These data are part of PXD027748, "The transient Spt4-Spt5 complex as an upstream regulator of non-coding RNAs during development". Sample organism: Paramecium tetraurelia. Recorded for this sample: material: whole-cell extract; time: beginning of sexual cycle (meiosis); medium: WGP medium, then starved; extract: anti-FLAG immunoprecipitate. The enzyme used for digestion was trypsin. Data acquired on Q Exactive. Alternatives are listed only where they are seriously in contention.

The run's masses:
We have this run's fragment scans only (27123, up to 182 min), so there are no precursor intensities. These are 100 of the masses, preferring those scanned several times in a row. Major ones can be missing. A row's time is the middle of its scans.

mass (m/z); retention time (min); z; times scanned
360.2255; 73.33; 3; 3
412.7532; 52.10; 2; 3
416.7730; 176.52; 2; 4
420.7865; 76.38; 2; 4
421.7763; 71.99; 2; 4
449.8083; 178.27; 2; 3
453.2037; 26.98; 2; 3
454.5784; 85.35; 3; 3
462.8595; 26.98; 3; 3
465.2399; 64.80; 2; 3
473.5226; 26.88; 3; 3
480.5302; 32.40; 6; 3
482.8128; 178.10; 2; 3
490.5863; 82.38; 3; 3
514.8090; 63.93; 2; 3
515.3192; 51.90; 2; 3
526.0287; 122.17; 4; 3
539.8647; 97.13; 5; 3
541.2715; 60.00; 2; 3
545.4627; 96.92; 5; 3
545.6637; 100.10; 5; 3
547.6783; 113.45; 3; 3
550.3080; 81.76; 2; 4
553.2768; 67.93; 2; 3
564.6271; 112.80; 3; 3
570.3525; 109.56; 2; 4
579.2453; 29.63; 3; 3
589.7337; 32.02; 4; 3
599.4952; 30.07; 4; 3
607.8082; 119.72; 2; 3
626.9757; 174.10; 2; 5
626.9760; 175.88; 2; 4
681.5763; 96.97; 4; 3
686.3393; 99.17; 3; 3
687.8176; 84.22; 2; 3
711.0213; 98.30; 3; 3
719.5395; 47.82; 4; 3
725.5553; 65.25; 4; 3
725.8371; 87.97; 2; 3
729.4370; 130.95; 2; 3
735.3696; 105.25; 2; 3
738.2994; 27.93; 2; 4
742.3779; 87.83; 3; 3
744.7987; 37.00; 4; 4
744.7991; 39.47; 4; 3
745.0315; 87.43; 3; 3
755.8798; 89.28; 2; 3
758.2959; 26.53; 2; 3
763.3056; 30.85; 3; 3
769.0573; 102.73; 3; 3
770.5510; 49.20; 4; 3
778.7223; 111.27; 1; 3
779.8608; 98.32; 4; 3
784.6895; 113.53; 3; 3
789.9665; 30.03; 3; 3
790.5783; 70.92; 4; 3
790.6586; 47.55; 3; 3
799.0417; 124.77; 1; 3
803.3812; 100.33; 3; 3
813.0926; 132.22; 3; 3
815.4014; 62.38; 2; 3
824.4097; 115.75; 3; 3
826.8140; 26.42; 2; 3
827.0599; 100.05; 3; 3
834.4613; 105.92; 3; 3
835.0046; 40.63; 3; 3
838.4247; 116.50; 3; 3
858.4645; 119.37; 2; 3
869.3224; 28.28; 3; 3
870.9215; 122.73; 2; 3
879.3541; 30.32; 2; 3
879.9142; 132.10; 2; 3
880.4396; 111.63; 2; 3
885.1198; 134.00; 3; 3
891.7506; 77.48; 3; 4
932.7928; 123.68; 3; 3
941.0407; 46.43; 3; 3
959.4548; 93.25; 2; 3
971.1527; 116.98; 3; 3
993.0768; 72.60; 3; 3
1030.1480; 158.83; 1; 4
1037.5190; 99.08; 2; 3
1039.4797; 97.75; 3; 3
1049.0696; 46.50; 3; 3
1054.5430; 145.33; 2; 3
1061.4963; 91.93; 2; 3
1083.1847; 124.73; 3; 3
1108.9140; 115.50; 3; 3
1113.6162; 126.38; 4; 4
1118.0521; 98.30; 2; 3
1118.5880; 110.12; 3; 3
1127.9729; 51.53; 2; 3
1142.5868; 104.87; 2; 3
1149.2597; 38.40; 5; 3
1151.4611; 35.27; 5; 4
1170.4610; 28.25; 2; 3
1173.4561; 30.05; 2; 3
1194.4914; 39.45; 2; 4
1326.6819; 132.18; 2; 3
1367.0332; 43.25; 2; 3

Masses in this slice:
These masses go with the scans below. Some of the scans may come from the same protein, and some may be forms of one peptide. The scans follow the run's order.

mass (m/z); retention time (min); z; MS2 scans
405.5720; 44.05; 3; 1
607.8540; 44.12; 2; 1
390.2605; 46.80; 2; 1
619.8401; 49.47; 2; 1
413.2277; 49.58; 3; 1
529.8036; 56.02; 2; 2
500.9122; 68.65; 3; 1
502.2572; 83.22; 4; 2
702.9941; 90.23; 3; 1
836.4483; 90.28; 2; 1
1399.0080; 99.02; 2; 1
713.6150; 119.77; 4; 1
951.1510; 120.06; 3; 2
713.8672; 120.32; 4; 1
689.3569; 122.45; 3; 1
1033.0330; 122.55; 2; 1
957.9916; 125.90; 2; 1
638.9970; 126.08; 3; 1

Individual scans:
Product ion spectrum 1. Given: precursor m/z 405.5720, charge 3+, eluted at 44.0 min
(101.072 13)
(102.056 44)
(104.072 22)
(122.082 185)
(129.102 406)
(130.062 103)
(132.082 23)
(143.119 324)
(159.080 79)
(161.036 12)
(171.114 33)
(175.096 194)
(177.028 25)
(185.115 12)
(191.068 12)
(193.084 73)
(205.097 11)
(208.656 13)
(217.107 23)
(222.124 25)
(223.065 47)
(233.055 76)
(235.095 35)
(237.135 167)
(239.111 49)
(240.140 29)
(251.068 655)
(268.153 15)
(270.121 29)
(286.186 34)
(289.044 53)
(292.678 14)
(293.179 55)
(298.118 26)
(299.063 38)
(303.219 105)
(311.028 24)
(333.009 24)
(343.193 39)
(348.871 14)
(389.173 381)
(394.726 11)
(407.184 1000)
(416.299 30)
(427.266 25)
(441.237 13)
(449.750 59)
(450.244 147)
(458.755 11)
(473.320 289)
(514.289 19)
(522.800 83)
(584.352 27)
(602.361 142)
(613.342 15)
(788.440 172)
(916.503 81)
Putative peptide: GLKQWEGIKR
Match confidence: confident, 99%
Other candidates: none in contention
Marked peaks: imm. Q at 101.072, imm. E at 102.056, a2 at 143.119, b2 at 171.114, y3^2 at 208.656, y2-NH3 at 286.186, y5-H2O^2 at 292.678, y2 at 303.219, y8^3 at 348.871, y6^2 at 394.726, y3 at 416.299, b4 at 427.266, y7-H2O^2 at 449.750, y7-NH3^2 at 450.244, y7^2 at 458.755, y4 at 473.320, y8-NH3^2 at 514.289, y8^2 at 522.800, y5-H2O at 584.352, y5 at 602.361, b5 at 613.342, y6 at 788.440, y7 at 916.503

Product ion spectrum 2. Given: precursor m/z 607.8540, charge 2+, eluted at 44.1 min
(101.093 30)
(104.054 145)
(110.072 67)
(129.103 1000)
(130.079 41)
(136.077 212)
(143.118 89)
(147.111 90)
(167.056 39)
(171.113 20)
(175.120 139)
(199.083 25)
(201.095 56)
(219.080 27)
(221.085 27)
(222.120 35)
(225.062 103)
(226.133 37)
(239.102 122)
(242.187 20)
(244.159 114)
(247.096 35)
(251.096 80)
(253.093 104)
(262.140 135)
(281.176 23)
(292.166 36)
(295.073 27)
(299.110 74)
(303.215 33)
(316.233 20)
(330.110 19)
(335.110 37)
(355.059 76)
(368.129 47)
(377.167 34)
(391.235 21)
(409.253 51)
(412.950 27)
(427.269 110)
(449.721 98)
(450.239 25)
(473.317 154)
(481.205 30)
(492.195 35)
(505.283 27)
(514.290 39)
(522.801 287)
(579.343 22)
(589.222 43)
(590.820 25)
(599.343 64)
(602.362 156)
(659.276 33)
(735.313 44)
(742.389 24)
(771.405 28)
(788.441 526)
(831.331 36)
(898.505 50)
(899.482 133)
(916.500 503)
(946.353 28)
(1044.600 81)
The same neutral mass as scan 1, at another charge and at about the same time. Shared peaks include that scan's b2, b4, y2, y4, y5, y6, y7 and y8^2.
Putative peptide: GLKQWEGIKR
Match confidence: confident, 99%
Other candidates: none in contention
Marked peaks: a2 at 143.118, b2 at 171.113, y1 at 175.120, int. LK at 242.187, y2 at 303.215, b4-H2O at 409.253, b4 at 427.269, y7-NH3^2 at 450.239, y4 at 473.317, y8-NH3^2 at 514.290, y8^2 at 522.801, y9^2 at 579.343, p-NH3^2 at 599.343, y5 at 602.362, b6 at 742.389, y6 at 788.441, y7-NH3 at 899.482, y7 at 916.500, y8 at 1044.600

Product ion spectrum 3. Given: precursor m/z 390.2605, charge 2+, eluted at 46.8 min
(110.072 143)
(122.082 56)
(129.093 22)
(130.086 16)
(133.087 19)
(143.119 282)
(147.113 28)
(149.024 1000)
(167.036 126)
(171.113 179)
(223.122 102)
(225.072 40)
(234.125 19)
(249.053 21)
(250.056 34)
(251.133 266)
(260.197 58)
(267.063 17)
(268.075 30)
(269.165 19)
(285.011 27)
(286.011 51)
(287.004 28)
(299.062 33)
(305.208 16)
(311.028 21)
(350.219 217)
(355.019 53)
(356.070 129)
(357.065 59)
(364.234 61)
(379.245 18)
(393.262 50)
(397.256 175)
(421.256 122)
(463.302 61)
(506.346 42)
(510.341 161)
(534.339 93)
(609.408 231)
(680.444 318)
Putative peptide: VAVLHLK
Match confidence: confident, 99%
Other candidates: none in contention
Marked peaks: imm. H at 110.072, y1-NH3 at 130.086, a2 at 143.119, y1 at 147.113, b2 at 171.113, y2 at 260.197, y5^2 at 305.208, int. VLH at 350.219, int. LHL at 364.234, y3-H2O at 379.245, y3 at 397.256, int. AVLH at 421.256, int. VLHL at 463.302, y4 at 510.341, y5 at 609.408, y6 at 680.444

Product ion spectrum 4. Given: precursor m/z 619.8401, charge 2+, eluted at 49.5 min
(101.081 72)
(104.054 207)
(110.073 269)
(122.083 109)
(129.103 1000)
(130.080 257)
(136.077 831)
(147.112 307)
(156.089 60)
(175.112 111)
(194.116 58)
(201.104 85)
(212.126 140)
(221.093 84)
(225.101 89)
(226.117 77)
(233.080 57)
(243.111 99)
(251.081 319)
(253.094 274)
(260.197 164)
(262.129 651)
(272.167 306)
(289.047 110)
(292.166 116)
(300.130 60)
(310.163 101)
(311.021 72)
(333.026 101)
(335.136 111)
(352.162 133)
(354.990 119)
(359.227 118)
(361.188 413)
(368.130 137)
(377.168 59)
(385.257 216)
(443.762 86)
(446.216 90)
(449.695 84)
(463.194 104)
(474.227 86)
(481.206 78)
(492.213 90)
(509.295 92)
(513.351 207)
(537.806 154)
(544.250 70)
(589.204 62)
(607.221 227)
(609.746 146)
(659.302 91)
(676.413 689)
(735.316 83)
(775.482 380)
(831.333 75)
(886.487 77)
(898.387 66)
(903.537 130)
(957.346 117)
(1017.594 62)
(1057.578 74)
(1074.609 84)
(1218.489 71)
Putative peptide: YGNQVYKLPR selected as M+1
Match confidence: confident, 99%
Other candidates: none in contention
Marked peaks: imm. Y at 136.077, b2 at 221.093, y2 at 272.167, int. GNQ at 300.130, b3 at 335.136, y3 at 385.257, y7-NH3^2 at 443.762, b4 at 463.194, y8^2 at 509.295, y4 at 513.351, y9^2 at 537.806, b5-H2O at 544.250, y5 at 676.413, y6 at 775.482, y7 at 903.537, y8 at 1017.594, y9-NH3 at 1057.578, y9 at 1074.609

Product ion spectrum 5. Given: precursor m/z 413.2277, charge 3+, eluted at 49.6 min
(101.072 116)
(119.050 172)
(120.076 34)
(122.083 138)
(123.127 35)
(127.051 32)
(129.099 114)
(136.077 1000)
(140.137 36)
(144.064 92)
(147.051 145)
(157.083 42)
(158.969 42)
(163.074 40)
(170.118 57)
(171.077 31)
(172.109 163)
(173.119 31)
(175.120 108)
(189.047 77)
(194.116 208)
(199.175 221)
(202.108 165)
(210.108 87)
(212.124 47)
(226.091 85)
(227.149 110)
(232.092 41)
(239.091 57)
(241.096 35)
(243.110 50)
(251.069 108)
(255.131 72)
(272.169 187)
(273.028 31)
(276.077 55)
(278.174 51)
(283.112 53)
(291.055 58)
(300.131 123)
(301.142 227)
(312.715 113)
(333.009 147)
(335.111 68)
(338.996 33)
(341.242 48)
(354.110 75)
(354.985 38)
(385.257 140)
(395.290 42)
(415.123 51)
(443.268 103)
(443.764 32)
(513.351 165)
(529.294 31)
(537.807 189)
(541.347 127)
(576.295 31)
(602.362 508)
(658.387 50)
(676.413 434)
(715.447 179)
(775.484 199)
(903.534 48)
Putative peptide: YGNQVYKLPR
Match confidence: confident, 99%
Other candidates: none in contention
Marked peaks: imm. Q at 101.072, imm. Y at 136.077, y1 at 175.120, y2 at 272.169, int. GNQ at 300.131, y3 at 385.257, y7-NH3^2 at 443.764, y4 at 513.351, y9-NH3^2 at 529.294, y9^2 at 537.807, y5 at 676.413, y6 at 775.484, y7 at 903.534

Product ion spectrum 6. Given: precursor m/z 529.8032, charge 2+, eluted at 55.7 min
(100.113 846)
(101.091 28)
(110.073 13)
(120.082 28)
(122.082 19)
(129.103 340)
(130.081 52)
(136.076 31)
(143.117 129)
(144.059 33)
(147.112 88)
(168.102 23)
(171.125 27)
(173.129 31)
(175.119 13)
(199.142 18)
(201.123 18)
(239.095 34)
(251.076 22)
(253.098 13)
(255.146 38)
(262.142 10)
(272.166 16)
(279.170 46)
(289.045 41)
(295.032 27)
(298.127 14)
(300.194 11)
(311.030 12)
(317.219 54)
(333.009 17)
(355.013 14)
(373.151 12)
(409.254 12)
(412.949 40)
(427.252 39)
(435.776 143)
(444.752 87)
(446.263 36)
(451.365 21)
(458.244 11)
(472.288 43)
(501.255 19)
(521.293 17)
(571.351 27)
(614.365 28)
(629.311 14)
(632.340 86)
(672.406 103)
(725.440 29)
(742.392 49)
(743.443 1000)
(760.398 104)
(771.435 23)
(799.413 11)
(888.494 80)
Against scan 2, the neutral mass is about 156.10 Da lighter. Shared peaks include scan 2's b6. Moved by the same mass: scan 2's y2 to 147.112 (y1 here), y4 to 317.219 (y3 here), y5 to 446.263 (y4 here), y6 to 632.340 (y5 here), y7 to 760.398 (y6 here).
Putative peptide: GLKQWEGIK
Match confidence: confident, 99%
Other candidates: none in contention
Marked peaks: y1-H2O at 129.103, a2 at 143.117, y1 at 147.112, y3-NH3 at 300.194, y3 at 317.219, b4-H2O at 409.254, y7^2 at 444.752, y4 at 446.263, p-NH3^2 at 521.293, y5 at 632.340, b6 at 742.392, y6 at 760.398, b7 at 799.413, y7 at 888.494

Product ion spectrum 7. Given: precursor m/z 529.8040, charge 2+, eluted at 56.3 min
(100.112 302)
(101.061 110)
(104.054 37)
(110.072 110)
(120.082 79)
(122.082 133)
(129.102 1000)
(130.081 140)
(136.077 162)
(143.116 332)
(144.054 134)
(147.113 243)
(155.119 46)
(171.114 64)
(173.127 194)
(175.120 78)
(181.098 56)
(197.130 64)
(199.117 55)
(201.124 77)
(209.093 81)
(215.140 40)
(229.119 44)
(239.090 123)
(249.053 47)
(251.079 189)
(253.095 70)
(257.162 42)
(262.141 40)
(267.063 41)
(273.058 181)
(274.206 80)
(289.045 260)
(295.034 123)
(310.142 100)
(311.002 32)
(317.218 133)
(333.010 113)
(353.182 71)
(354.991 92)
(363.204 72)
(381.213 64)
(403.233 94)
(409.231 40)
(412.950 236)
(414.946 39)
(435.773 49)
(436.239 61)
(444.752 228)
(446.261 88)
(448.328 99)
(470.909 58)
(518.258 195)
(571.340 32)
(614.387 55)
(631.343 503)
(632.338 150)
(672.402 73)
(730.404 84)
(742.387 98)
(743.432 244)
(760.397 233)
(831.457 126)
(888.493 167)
Same precursor as scan 6. The peaks in common include scan 6's b6, y1, y3, y4, y5, y6, y7 and y7^2.
Putative peptide: GLKQWEGIK
Match confidence: confident, 99%
Other candidates: none in contention
Marked peaks: y1-H2O at 129.102, a2 at 143.116, y1 at 147.113, b2 at 171.114, y3 at 317.218, y7-NH3^2 at 436.239, y7^2 at 444.752, y4 at 446.261, y5 at 632.338, b6 at 742.387, y6 at 760.397, y7 at 888.493

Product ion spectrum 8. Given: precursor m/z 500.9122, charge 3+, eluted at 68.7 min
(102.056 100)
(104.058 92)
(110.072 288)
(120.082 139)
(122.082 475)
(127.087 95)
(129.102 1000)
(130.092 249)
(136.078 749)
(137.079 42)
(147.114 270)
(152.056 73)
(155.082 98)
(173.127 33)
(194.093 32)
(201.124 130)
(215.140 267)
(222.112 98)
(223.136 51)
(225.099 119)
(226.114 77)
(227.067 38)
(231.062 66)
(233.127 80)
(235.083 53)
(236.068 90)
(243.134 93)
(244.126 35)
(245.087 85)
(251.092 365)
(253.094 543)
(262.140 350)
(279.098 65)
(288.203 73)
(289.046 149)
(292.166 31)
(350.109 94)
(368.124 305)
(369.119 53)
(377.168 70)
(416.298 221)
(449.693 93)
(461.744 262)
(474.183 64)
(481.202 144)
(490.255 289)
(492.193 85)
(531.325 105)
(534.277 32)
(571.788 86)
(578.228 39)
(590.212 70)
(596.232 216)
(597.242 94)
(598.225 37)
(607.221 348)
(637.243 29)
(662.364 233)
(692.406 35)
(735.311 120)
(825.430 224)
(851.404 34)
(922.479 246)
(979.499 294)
Putative peptide: LEDYGPYMDLRK selected as M+1
Match confidence: confident, 99%
Other candidates: none in contention
Marked peaks: imm. E at 102.056, y1-H2O at 129.102, imm. Y at 136.078, imm. Y isotope at 137.079, y1 at 147.114, a2 at 215.140, b2 at 243.134, y3 at 416.298, y7^2 at 461.744, y8^2 at 490.255, y4 at 531.325, y9^2 at 571.788, y5 at 662.364, y6 at 825.430, y7 at 922.479, y8 at 979.499

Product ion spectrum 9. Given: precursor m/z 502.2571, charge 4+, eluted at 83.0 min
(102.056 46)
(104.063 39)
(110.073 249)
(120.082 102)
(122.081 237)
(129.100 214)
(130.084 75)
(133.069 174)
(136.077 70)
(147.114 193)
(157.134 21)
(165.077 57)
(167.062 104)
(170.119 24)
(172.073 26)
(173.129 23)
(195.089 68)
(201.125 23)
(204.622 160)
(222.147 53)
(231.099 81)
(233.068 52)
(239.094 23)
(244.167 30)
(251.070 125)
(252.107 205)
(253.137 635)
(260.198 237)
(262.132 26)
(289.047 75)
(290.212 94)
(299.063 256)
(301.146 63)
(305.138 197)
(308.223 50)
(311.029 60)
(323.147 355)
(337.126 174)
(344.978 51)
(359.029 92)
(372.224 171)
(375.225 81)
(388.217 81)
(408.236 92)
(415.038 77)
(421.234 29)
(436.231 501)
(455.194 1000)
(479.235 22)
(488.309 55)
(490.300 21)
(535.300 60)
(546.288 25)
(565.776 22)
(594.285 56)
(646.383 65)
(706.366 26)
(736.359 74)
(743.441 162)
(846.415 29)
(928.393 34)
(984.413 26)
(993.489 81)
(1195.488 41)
Putative peptide: HNAIVGNIGHFDNEIDIK
Match confidence: confident, 99%
Other candidates: none in contention
Marked peaks: imm. E at 102.056, imm. H at 110.073, imm. F at 120.082, y1-NH3 at 130.084, y1 at 147.114, b2 at 252.107, y2 at 260.198, b3-H2O at 305.138, b3 at 323.147, y3 at 375.225, a4 at 408.236, b4 at 436.231, y4 at 488.309, b5 at 535.300, y9^2 at 565.776, y10^2 at 594.285, b7 at 706.366, y13^2 at 736.359, y7 at 846.415, y8 at 993.489

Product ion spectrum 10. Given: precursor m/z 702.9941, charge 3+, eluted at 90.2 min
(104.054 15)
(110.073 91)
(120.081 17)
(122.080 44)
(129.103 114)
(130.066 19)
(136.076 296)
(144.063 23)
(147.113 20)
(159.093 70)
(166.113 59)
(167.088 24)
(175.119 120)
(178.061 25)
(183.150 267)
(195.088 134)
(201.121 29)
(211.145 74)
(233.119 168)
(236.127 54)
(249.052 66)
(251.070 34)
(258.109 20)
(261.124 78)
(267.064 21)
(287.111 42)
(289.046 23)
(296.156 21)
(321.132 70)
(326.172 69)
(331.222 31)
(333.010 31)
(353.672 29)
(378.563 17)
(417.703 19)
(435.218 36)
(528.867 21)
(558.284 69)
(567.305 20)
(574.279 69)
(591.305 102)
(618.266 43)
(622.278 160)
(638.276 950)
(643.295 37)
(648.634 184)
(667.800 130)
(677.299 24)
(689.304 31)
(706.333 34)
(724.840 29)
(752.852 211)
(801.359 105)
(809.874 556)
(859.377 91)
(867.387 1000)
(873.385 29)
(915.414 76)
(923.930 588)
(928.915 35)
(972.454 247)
Putative peptide: no reliable match

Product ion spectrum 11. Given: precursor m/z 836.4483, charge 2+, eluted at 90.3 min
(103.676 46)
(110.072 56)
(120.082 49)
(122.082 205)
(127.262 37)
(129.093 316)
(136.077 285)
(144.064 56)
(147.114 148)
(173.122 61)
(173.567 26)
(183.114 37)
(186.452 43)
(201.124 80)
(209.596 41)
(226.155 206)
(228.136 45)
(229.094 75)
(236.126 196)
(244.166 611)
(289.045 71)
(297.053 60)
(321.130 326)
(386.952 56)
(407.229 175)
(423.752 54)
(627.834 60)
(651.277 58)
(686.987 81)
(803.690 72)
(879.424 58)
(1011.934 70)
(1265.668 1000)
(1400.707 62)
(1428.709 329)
Putative peptide: VFQRPVFLYDYPK
Match confidence: likely, 70%
Other candidates: none in contention
Marked peaks: imm. F at 120.082, imm. Y at 136.077, y1 at 147.114, y2-H2O at 226.155, y2 at 244.166, y3 at 407.229, b10 at 1265.668, b11 at 1428.709

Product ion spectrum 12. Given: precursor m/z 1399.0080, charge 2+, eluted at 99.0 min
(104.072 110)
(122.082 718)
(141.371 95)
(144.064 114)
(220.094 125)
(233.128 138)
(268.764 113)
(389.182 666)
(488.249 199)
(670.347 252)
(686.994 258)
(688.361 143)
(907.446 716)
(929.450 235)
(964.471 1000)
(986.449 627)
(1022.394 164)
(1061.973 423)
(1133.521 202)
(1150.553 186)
Putative peptide: no peptide assigned

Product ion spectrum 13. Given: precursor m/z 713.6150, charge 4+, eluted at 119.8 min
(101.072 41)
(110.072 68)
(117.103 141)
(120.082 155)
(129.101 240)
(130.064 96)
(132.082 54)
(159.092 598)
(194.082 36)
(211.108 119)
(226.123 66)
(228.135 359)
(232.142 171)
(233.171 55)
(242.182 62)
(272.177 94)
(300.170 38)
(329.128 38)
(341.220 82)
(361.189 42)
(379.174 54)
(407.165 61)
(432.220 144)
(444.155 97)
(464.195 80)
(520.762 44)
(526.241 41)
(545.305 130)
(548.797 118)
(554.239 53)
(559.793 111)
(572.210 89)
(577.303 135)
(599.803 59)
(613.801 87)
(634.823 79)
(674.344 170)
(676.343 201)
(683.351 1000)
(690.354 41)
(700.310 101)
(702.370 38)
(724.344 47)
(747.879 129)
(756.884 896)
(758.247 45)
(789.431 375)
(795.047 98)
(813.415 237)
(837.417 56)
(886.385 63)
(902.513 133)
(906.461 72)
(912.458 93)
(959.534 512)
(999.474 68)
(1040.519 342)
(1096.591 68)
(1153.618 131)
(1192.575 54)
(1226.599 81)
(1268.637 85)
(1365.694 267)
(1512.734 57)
Putative peptide: VQIKPQCDQWIFPDGHGIIMLAEGR
Match confidence: confident, 99%
Other candidates: none in contention
Marked peaks: imm. Q at 101.072, imm. H at 110.072, imm. F at 120.082, imm. W at 159.092, b2-NH3 at 211.108, b2 at 228.135, y2 at 232.142, int. WI-CO at 272.177, int. WI at 300.170, int. PQC at 329.128, b3 at 341.220, int. PDGH at 407.165, y4 at 432.220, int. PQCD at 444.155, b9^2 at 520.762, y5 at 545.305, y10^2 at 548.797, int. PQCDQ at 572.210, y11^2 at 577.303, b10^2 at 613.801, y12^2 at 634.823, y13-H2O^2 at 674.344, y6 at 676.343, y13^2 at 683.351, y14-H2O^2 at 747.879, y14^2 at 756.884, y7 at 789.431, y21^3 at 795.047, y15^2 at 813.415, y8 at 902.513, y16^2 at 906.461, b8 at 912.458, y9 at 959.534, b9 at 1040.519, y10 at 1096.591, y11 at 1153.618, b10 at 1226.599, y12 at 1268.637, y13 at 1365.694

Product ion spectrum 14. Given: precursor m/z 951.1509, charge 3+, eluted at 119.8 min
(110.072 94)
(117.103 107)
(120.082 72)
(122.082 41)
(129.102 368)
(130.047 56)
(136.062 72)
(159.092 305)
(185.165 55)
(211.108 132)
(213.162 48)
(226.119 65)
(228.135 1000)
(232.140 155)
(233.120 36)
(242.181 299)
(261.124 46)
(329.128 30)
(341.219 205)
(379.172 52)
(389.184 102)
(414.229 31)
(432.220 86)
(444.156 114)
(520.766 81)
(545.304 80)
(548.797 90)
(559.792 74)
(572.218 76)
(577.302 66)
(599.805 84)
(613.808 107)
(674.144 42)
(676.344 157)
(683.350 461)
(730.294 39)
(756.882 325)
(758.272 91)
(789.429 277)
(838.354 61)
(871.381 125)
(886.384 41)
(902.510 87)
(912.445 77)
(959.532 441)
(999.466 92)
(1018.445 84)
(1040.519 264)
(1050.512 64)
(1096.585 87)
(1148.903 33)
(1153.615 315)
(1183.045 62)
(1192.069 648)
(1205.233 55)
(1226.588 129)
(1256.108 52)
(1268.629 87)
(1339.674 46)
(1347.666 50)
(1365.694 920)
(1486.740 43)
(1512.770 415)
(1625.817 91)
The same neutral mass as scan 13, in a different charge state and at about the same time. The peaks in common include scan 13's y10, y10^2, y11, y11^2, y12, y13, y13^2 and y14^2.
Putative peptide: VQIKPQCDQWIFPDGHGIIMLAEGR
Match confidence: confident, 99%
Other candidates: none in contention
Marked peaks: imm. H at 110.072, imm. F at 120.082, imm. W at 159.092, b2-NH3 at 211.108, int. PQ at 226.119, b2 at 228.135, y2 at 232.140, int. PQC at 329.128, b3 at 341.219, y4 at 432.220, int. PQCD at 444.156, b9^2 at 520.766, y5 at 545.304, y10^2 at 548.797, y11^2 at 577.302, b10^2 at 613.808, y6 at 676.344, y13^2 at 683.350, y14^2 at 756.882, y7 at 789.429, y8 at 902.510, b8 at 912.445, y9 at 959.532, b9 at 1040.519, y10 at 1096.585, y11 at 1153.615, y21-H2O^2 at 1183.045, y21^2 at 1192.069, b10 at 1226.588, y22^2 at 1256.108, y12 at 1268.629, b11 at 1339.674, y13-H2O at 1347.666, y13 at 1365.694, b12 at 1486.740, y14 at 1512.770, y15 at 1625.817

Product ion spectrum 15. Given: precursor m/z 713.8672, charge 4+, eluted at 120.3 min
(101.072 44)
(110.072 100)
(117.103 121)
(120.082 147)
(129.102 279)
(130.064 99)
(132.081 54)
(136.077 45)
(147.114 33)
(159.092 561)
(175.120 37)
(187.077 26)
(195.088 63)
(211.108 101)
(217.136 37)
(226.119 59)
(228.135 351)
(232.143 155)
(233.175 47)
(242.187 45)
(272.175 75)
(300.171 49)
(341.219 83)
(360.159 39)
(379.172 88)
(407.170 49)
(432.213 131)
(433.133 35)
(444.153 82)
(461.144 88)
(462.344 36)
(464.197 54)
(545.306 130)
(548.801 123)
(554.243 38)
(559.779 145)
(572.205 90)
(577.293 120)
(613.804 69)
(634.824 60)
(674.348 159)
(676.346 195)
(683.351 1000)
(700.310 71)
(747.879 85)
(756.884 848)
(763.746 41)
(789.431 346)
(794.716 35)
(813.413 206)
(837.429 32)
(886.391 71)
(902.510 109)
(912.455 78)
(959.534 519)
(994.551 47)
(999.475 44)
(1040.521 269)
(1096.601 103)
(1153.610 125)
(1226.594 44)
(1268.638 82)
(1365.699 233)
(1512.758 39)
Putative peptide: VQIKPQCDQWIFPDGHGIIMLAEGR selected as M+1
Match confidence: confident, 99%
Other candidates: none in contention
Marked peaks: imm. Q at 101.072, imm. H at 110.072, imm. F at 120.082, imm. W at 159.092, y1 at 175.120, int. GH at 195.088, b2-NH3 at 211.108, int. PQ at 226.119, b2 at 228.135, y2 at 232.143, int. IK at 242.187, int. WI-CO at 272.175, int. WI at 300.171, b3 at 341.219, int. PDGH at 407.170, int. PQCD at 444.153, y5 at 545.306, y10^2 at 548.801, b10^2 at 613.804, y12^2 at 634.824, y13-H2O^2 at 674.348, y6 at 676.346, y13^2 at 683.351, y14-H2O^2 at 747.879, y14^2 at 756.884, y7 at 789.431, y8 at 902.510, b8 at 912.455, y9 at 959.534, b9 at 1040.521, y10 at 1096.601, y11 at 1153.610, b10 at 1226.594, y12 at 1268.638, y13 at 1365.699, y14 at 1512.758

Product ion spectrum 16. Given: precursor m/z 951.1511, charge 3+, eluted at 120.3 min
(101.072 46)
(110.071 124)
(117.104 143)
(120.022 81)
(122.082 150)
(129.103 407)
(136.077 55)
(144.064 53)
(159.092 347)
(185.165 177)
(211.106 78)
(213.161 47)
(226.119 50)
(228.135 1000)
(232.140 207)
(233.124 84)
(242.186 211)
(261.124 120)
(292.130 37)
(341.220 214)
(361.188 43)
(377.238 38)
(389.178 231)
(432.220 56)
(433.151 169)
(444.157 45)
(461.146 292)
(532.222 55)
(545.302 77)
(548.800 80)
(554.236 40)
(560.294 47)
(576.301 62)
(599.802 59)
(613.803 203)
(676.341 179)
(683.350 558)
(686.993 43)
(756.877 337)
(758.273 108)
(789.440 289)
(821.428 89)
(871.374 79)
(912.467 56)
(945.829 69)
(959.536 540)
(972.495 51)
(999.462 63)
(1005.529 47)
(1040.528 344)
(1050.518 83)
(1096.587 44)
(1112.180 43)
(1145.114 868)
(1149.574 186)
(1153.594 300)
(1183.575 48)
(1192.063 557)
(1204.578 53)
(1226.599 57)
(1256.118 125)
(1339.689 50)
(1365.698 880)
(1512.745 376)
The same neutral mass as scan 13, in a different charge state. The peaks in common include scan 13's y7, y9, y10, y10^2, y11, y13, y13^2 and y14^2.
Putative peptide: VQIKPQCDQWIFPDGHGIIMLAEGR
Match confidence: confident, 99%
Other candidates: none in contention
Marked peaks: imm. Q at 101.072, imm. H at 110.071, imm. W at 159.092, b2-NH3 at 211.106, int. PQ at 226.119, b2 at 228.135, y2 at 232.140, int. IK at 242.186, b3 at 341.220, y3 at 361.188, y4 at 432.220, int. PQCD at 444.157, y5 at 545.302, y10^2 at 548.800, b10^2 at 613.803, y6 at 676.341, y13^2 at 683.350, y14^2 at 756.877, y7 at 789.440, b8 at 912.467, y9 at 959.536, b9 at 1040.528, y10 at 1096.587, y11 at 1153.594, y21-NH3^2 at 1183.575, y21^2 at 1192.063, b10 at 1226.599, y22^2 at 1256.118, b11 at 1339.689, y13 at 1365.698, y14 at 1512.745

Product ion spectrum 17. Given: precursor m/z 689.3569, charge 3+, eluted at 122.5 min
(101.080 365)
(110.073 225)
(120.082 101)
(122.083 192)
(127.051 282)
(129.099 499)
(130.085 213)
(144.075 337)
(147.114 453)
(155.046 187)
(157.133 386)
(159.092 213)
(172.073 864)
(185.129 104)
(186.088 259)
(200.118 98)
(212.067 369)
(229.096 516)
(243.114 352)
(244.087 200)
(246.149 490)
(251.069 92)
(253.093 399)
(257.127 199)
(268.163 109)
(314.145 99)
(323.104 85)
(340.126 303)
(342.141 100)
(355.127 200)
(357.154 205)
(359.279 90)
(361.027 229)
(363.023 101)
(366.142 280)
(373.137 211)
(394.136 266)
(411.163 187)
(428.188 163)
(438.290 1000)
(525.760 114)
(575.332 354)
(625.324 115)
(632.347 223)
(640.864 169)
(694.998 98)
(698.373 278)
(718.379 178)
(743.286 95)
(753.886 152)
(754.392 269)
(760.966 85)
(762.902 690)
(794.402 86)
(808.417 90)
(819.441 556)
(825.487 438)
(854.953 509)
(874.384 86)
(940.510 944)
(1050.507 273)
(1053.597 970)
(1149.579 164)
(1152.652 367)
Putative peptide: NGGQAIEDQVIDHISELVK selected as M+1
Match confidence: confident, 99%
Other candidates: none in contention
Marked peaks: imm. H at 110.073, y1-NH3 at 130.085, a2 at 144.075, y1 at 147.114, b2-NH3 at 155.046, int. AI-CO at 157.133, b2 at 172.073, int. AI at 185.129, int. GQ at 186.088, b3-NH3 at 212.067, b3 at 229.096, int. DH at 253.093, int. GGQA at 314.145, b4-NH3 at 340.126, int. EDQ-H2O at 355.127, b4 at 357.154, int. EDQ at 373.137, b5-NH3 at 411.163, b5 at 428.188, y5 at 575.332, y11-NH3^2 at 632.347, y11^2 at 640.864, y12^2 at 698.373, y13-H2O^2 at 753.886, y13-NH3^2 at 754.392, y13^2 at 762.902, y14^2 at 819.441, y7 at 825.487, y15^2 at 854.953, y8 at 940.510, y9 at 1053.597, y10 at 1152.652

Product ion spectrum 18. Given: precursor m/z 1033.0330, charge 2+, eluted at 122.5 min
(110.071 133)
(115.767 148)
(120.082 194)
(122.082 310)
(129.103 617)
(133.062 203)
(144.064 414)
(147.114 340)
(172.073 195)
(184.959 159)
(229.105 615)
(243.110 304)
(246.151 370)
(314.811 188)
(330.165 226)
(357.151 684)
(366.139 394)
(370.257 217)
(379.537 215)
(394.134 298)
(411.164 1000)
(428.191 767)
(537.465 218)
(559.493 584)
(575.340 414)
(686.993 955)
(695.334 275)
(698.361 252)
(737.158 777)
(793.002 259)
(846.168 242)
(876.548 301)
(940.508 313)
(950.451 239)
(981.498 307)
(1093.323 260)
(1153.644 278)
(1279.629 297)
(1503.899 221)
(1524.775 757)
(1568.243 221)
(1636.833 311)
Putative peptide: NGGQAIEDQVIDHISELVK
Match confidence: probable, 90%
Other candidates: none in contention
Marked peaks: imm. H at 110.071, y1-H2O at 129.103, y1 at 147.114, b2 at 172.073, int. GGQ at 243.110, int. ISE at 330.165, b4 at 357.151, b5-NH3 at 411.164, b5 at 428.191, y5 at 575.340, y8 at 940.508, y13 at 1524.775

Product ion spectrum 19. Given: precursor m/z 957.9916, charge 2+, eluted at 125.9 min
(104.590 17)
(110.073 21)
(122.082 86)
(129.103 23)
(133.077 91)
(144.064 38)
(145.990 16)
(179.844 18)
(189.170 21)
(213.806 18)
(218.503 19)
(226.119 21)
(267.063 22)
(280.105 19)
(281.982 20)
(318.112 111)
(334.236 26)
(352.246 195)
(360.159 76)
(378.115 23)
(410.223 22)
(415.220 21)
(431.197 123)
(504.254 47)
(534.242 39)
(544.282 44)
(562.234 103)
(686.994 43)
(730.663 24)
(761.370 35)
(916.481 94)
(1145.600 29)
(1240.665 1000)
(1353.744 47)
Putative peptide: AMDMLIPQVGELIGGSQR
Match confidence: probable, 90%
Other candidates: none in contention
Marked peaks: int. PQ at 226.119, b3 at 318.112, int. DML at 360.159, int. MDM at 378.115, y5 at 504.254, a5 at 534.242, b5 at 562.234, y9 at 916.481, y12 at 1240.665, y13 at 1353.744

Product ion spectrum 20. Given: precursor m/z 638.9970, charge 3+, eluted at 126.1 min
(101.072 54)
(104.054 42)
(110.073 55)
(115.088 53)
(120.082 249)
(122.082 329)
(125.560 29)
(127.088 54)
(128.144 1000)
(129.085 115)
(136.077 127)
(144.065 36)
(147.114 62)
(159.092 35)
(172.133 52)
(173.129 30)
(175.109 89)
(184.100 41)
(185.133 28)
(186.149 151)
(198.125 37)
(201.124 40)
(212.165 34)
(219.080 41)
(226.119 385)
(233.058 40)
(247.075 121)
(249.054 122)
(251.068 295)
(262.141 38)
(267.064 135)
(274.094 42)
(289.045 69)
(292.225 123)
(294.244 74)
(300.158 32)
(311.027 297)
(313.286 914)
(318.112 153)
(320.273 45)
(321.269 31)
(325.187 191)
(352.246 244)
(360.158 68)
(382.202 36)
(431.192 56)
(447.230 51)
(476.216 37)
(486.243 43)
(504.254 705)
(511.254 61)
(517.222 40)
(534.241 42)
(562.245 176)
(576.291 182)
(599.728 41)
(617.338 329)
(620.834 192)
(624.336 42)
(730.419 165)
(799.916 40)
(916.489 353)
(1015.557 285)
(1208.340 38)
Same neutral mass as scan 19, at another charge and at about the same time. Recurring here: scan 19's b3, b5, y5 and y9.
Putative peptide: AMDMLIPQVGELIGGSQR
Match confidence: confident, 99%
Other candidates: none in contention
Marked peaks: imm. Q at 101.072, imm. M at 104.054, int. GEL at 300.158, b3 at 318.112, int. PQV at 325.187, int. DML at 360.158, y4 at 447.230, y5-H2O at 486.243, y5 at 504.254, int. PQVGE at 511.254, a5 at 534.241, b5 at 562.245, y6 at 617.338, y12^2 at 620.834, int. PQVGEL at 624.336, y7 at 730.419, y9 at 916.489, y10 at 1015.557

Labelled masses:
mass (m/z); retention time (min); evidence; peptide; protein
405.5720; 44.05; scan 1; GLKQWEGIKR; Adenosylhomocysteinase (A0BCF6)
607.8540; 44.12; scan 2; GLKQWEGIKR; Adenosylhomocysteinase (A0BCF6)
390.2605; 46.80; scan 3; VAVLHLK; Adenosylhomocysteinase (A0BCF6)
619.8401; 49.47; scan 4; YGNQVYKLPR selected as M+1; Adenosylhomocysteinase (A0BCF6)
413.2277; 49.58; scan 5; YGNQVYKLPR; Adenosylhomocysteinase (A0BCF6)
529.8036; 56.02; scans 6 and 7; GLKQWEGIK; Adenosylhomocysteinase (A0BCF6)
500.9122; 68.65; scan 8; LEDYGPYMDLRK selected as M+1; asparagine--tRNA ligase (A0E106)
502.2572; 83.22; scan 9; HNAIVGNIGHFDNEIDIK; Adenosylhomocysteinase (A0BCF6)
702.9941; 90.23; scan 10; no label; -
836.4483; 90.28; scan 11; VFQRPVFLYDYPK (uncertain); asparagine--tRNA ligase (A0E106), if the peptide is right
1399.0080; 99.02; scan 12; no label; -
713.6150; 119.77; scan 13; VQIKPQCDQWIFPDGHGIIMLAEGR; Adenosylhomocysteinase (A0BCF6)
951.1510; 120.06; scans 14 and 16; VQIKPQCDQWIFPDGHGIIMLAEGR; Adenosylhomocysteinase (A0BCF6)
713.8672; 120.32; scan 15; VQIKPQCDQWIFPDGHGIIMLAEGR selected as M+1; Adenosylhomocysteinase (A0BCF6)
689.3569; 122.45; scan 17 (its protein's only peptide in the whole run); NGGQAIEDQVIDHISELVK selected as M+1; Uncharacterized protein (A0CIH8) (rests on one peptide)
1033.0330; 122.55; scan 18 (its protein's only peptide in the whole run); NGGQAIEDQVIDHISELVK; Uncharacterized protein (A0CIH8) (rests on one peptide)
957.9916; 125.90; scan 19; AMDMLIPQVGELIGGSQR; asparagine--tRNA ligase (A0E106)
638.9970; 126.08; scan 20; AMDMLIPQVGELIGGSQR; asparagine--tRNA ligase (A0E106)

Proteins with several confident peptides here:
- Scans 1, 2, 3, 4, 5, 6, 7, 9, 13, 14, 15 and 16: 6 peptides of Adenosylhomocysteinase (GSPATT00004317001, A0BCF6). These scans cover residues 334-386, 424-433 and 439-445 of its 477 residues.
- Scans 8, 19 and 20: 2 peptides of asparagine--tRNA ligase (GSPATT00022142001, A0E106). These scans cover residues 476-493 and 511-522 of its 563 residues. Scan 11 may belong here too.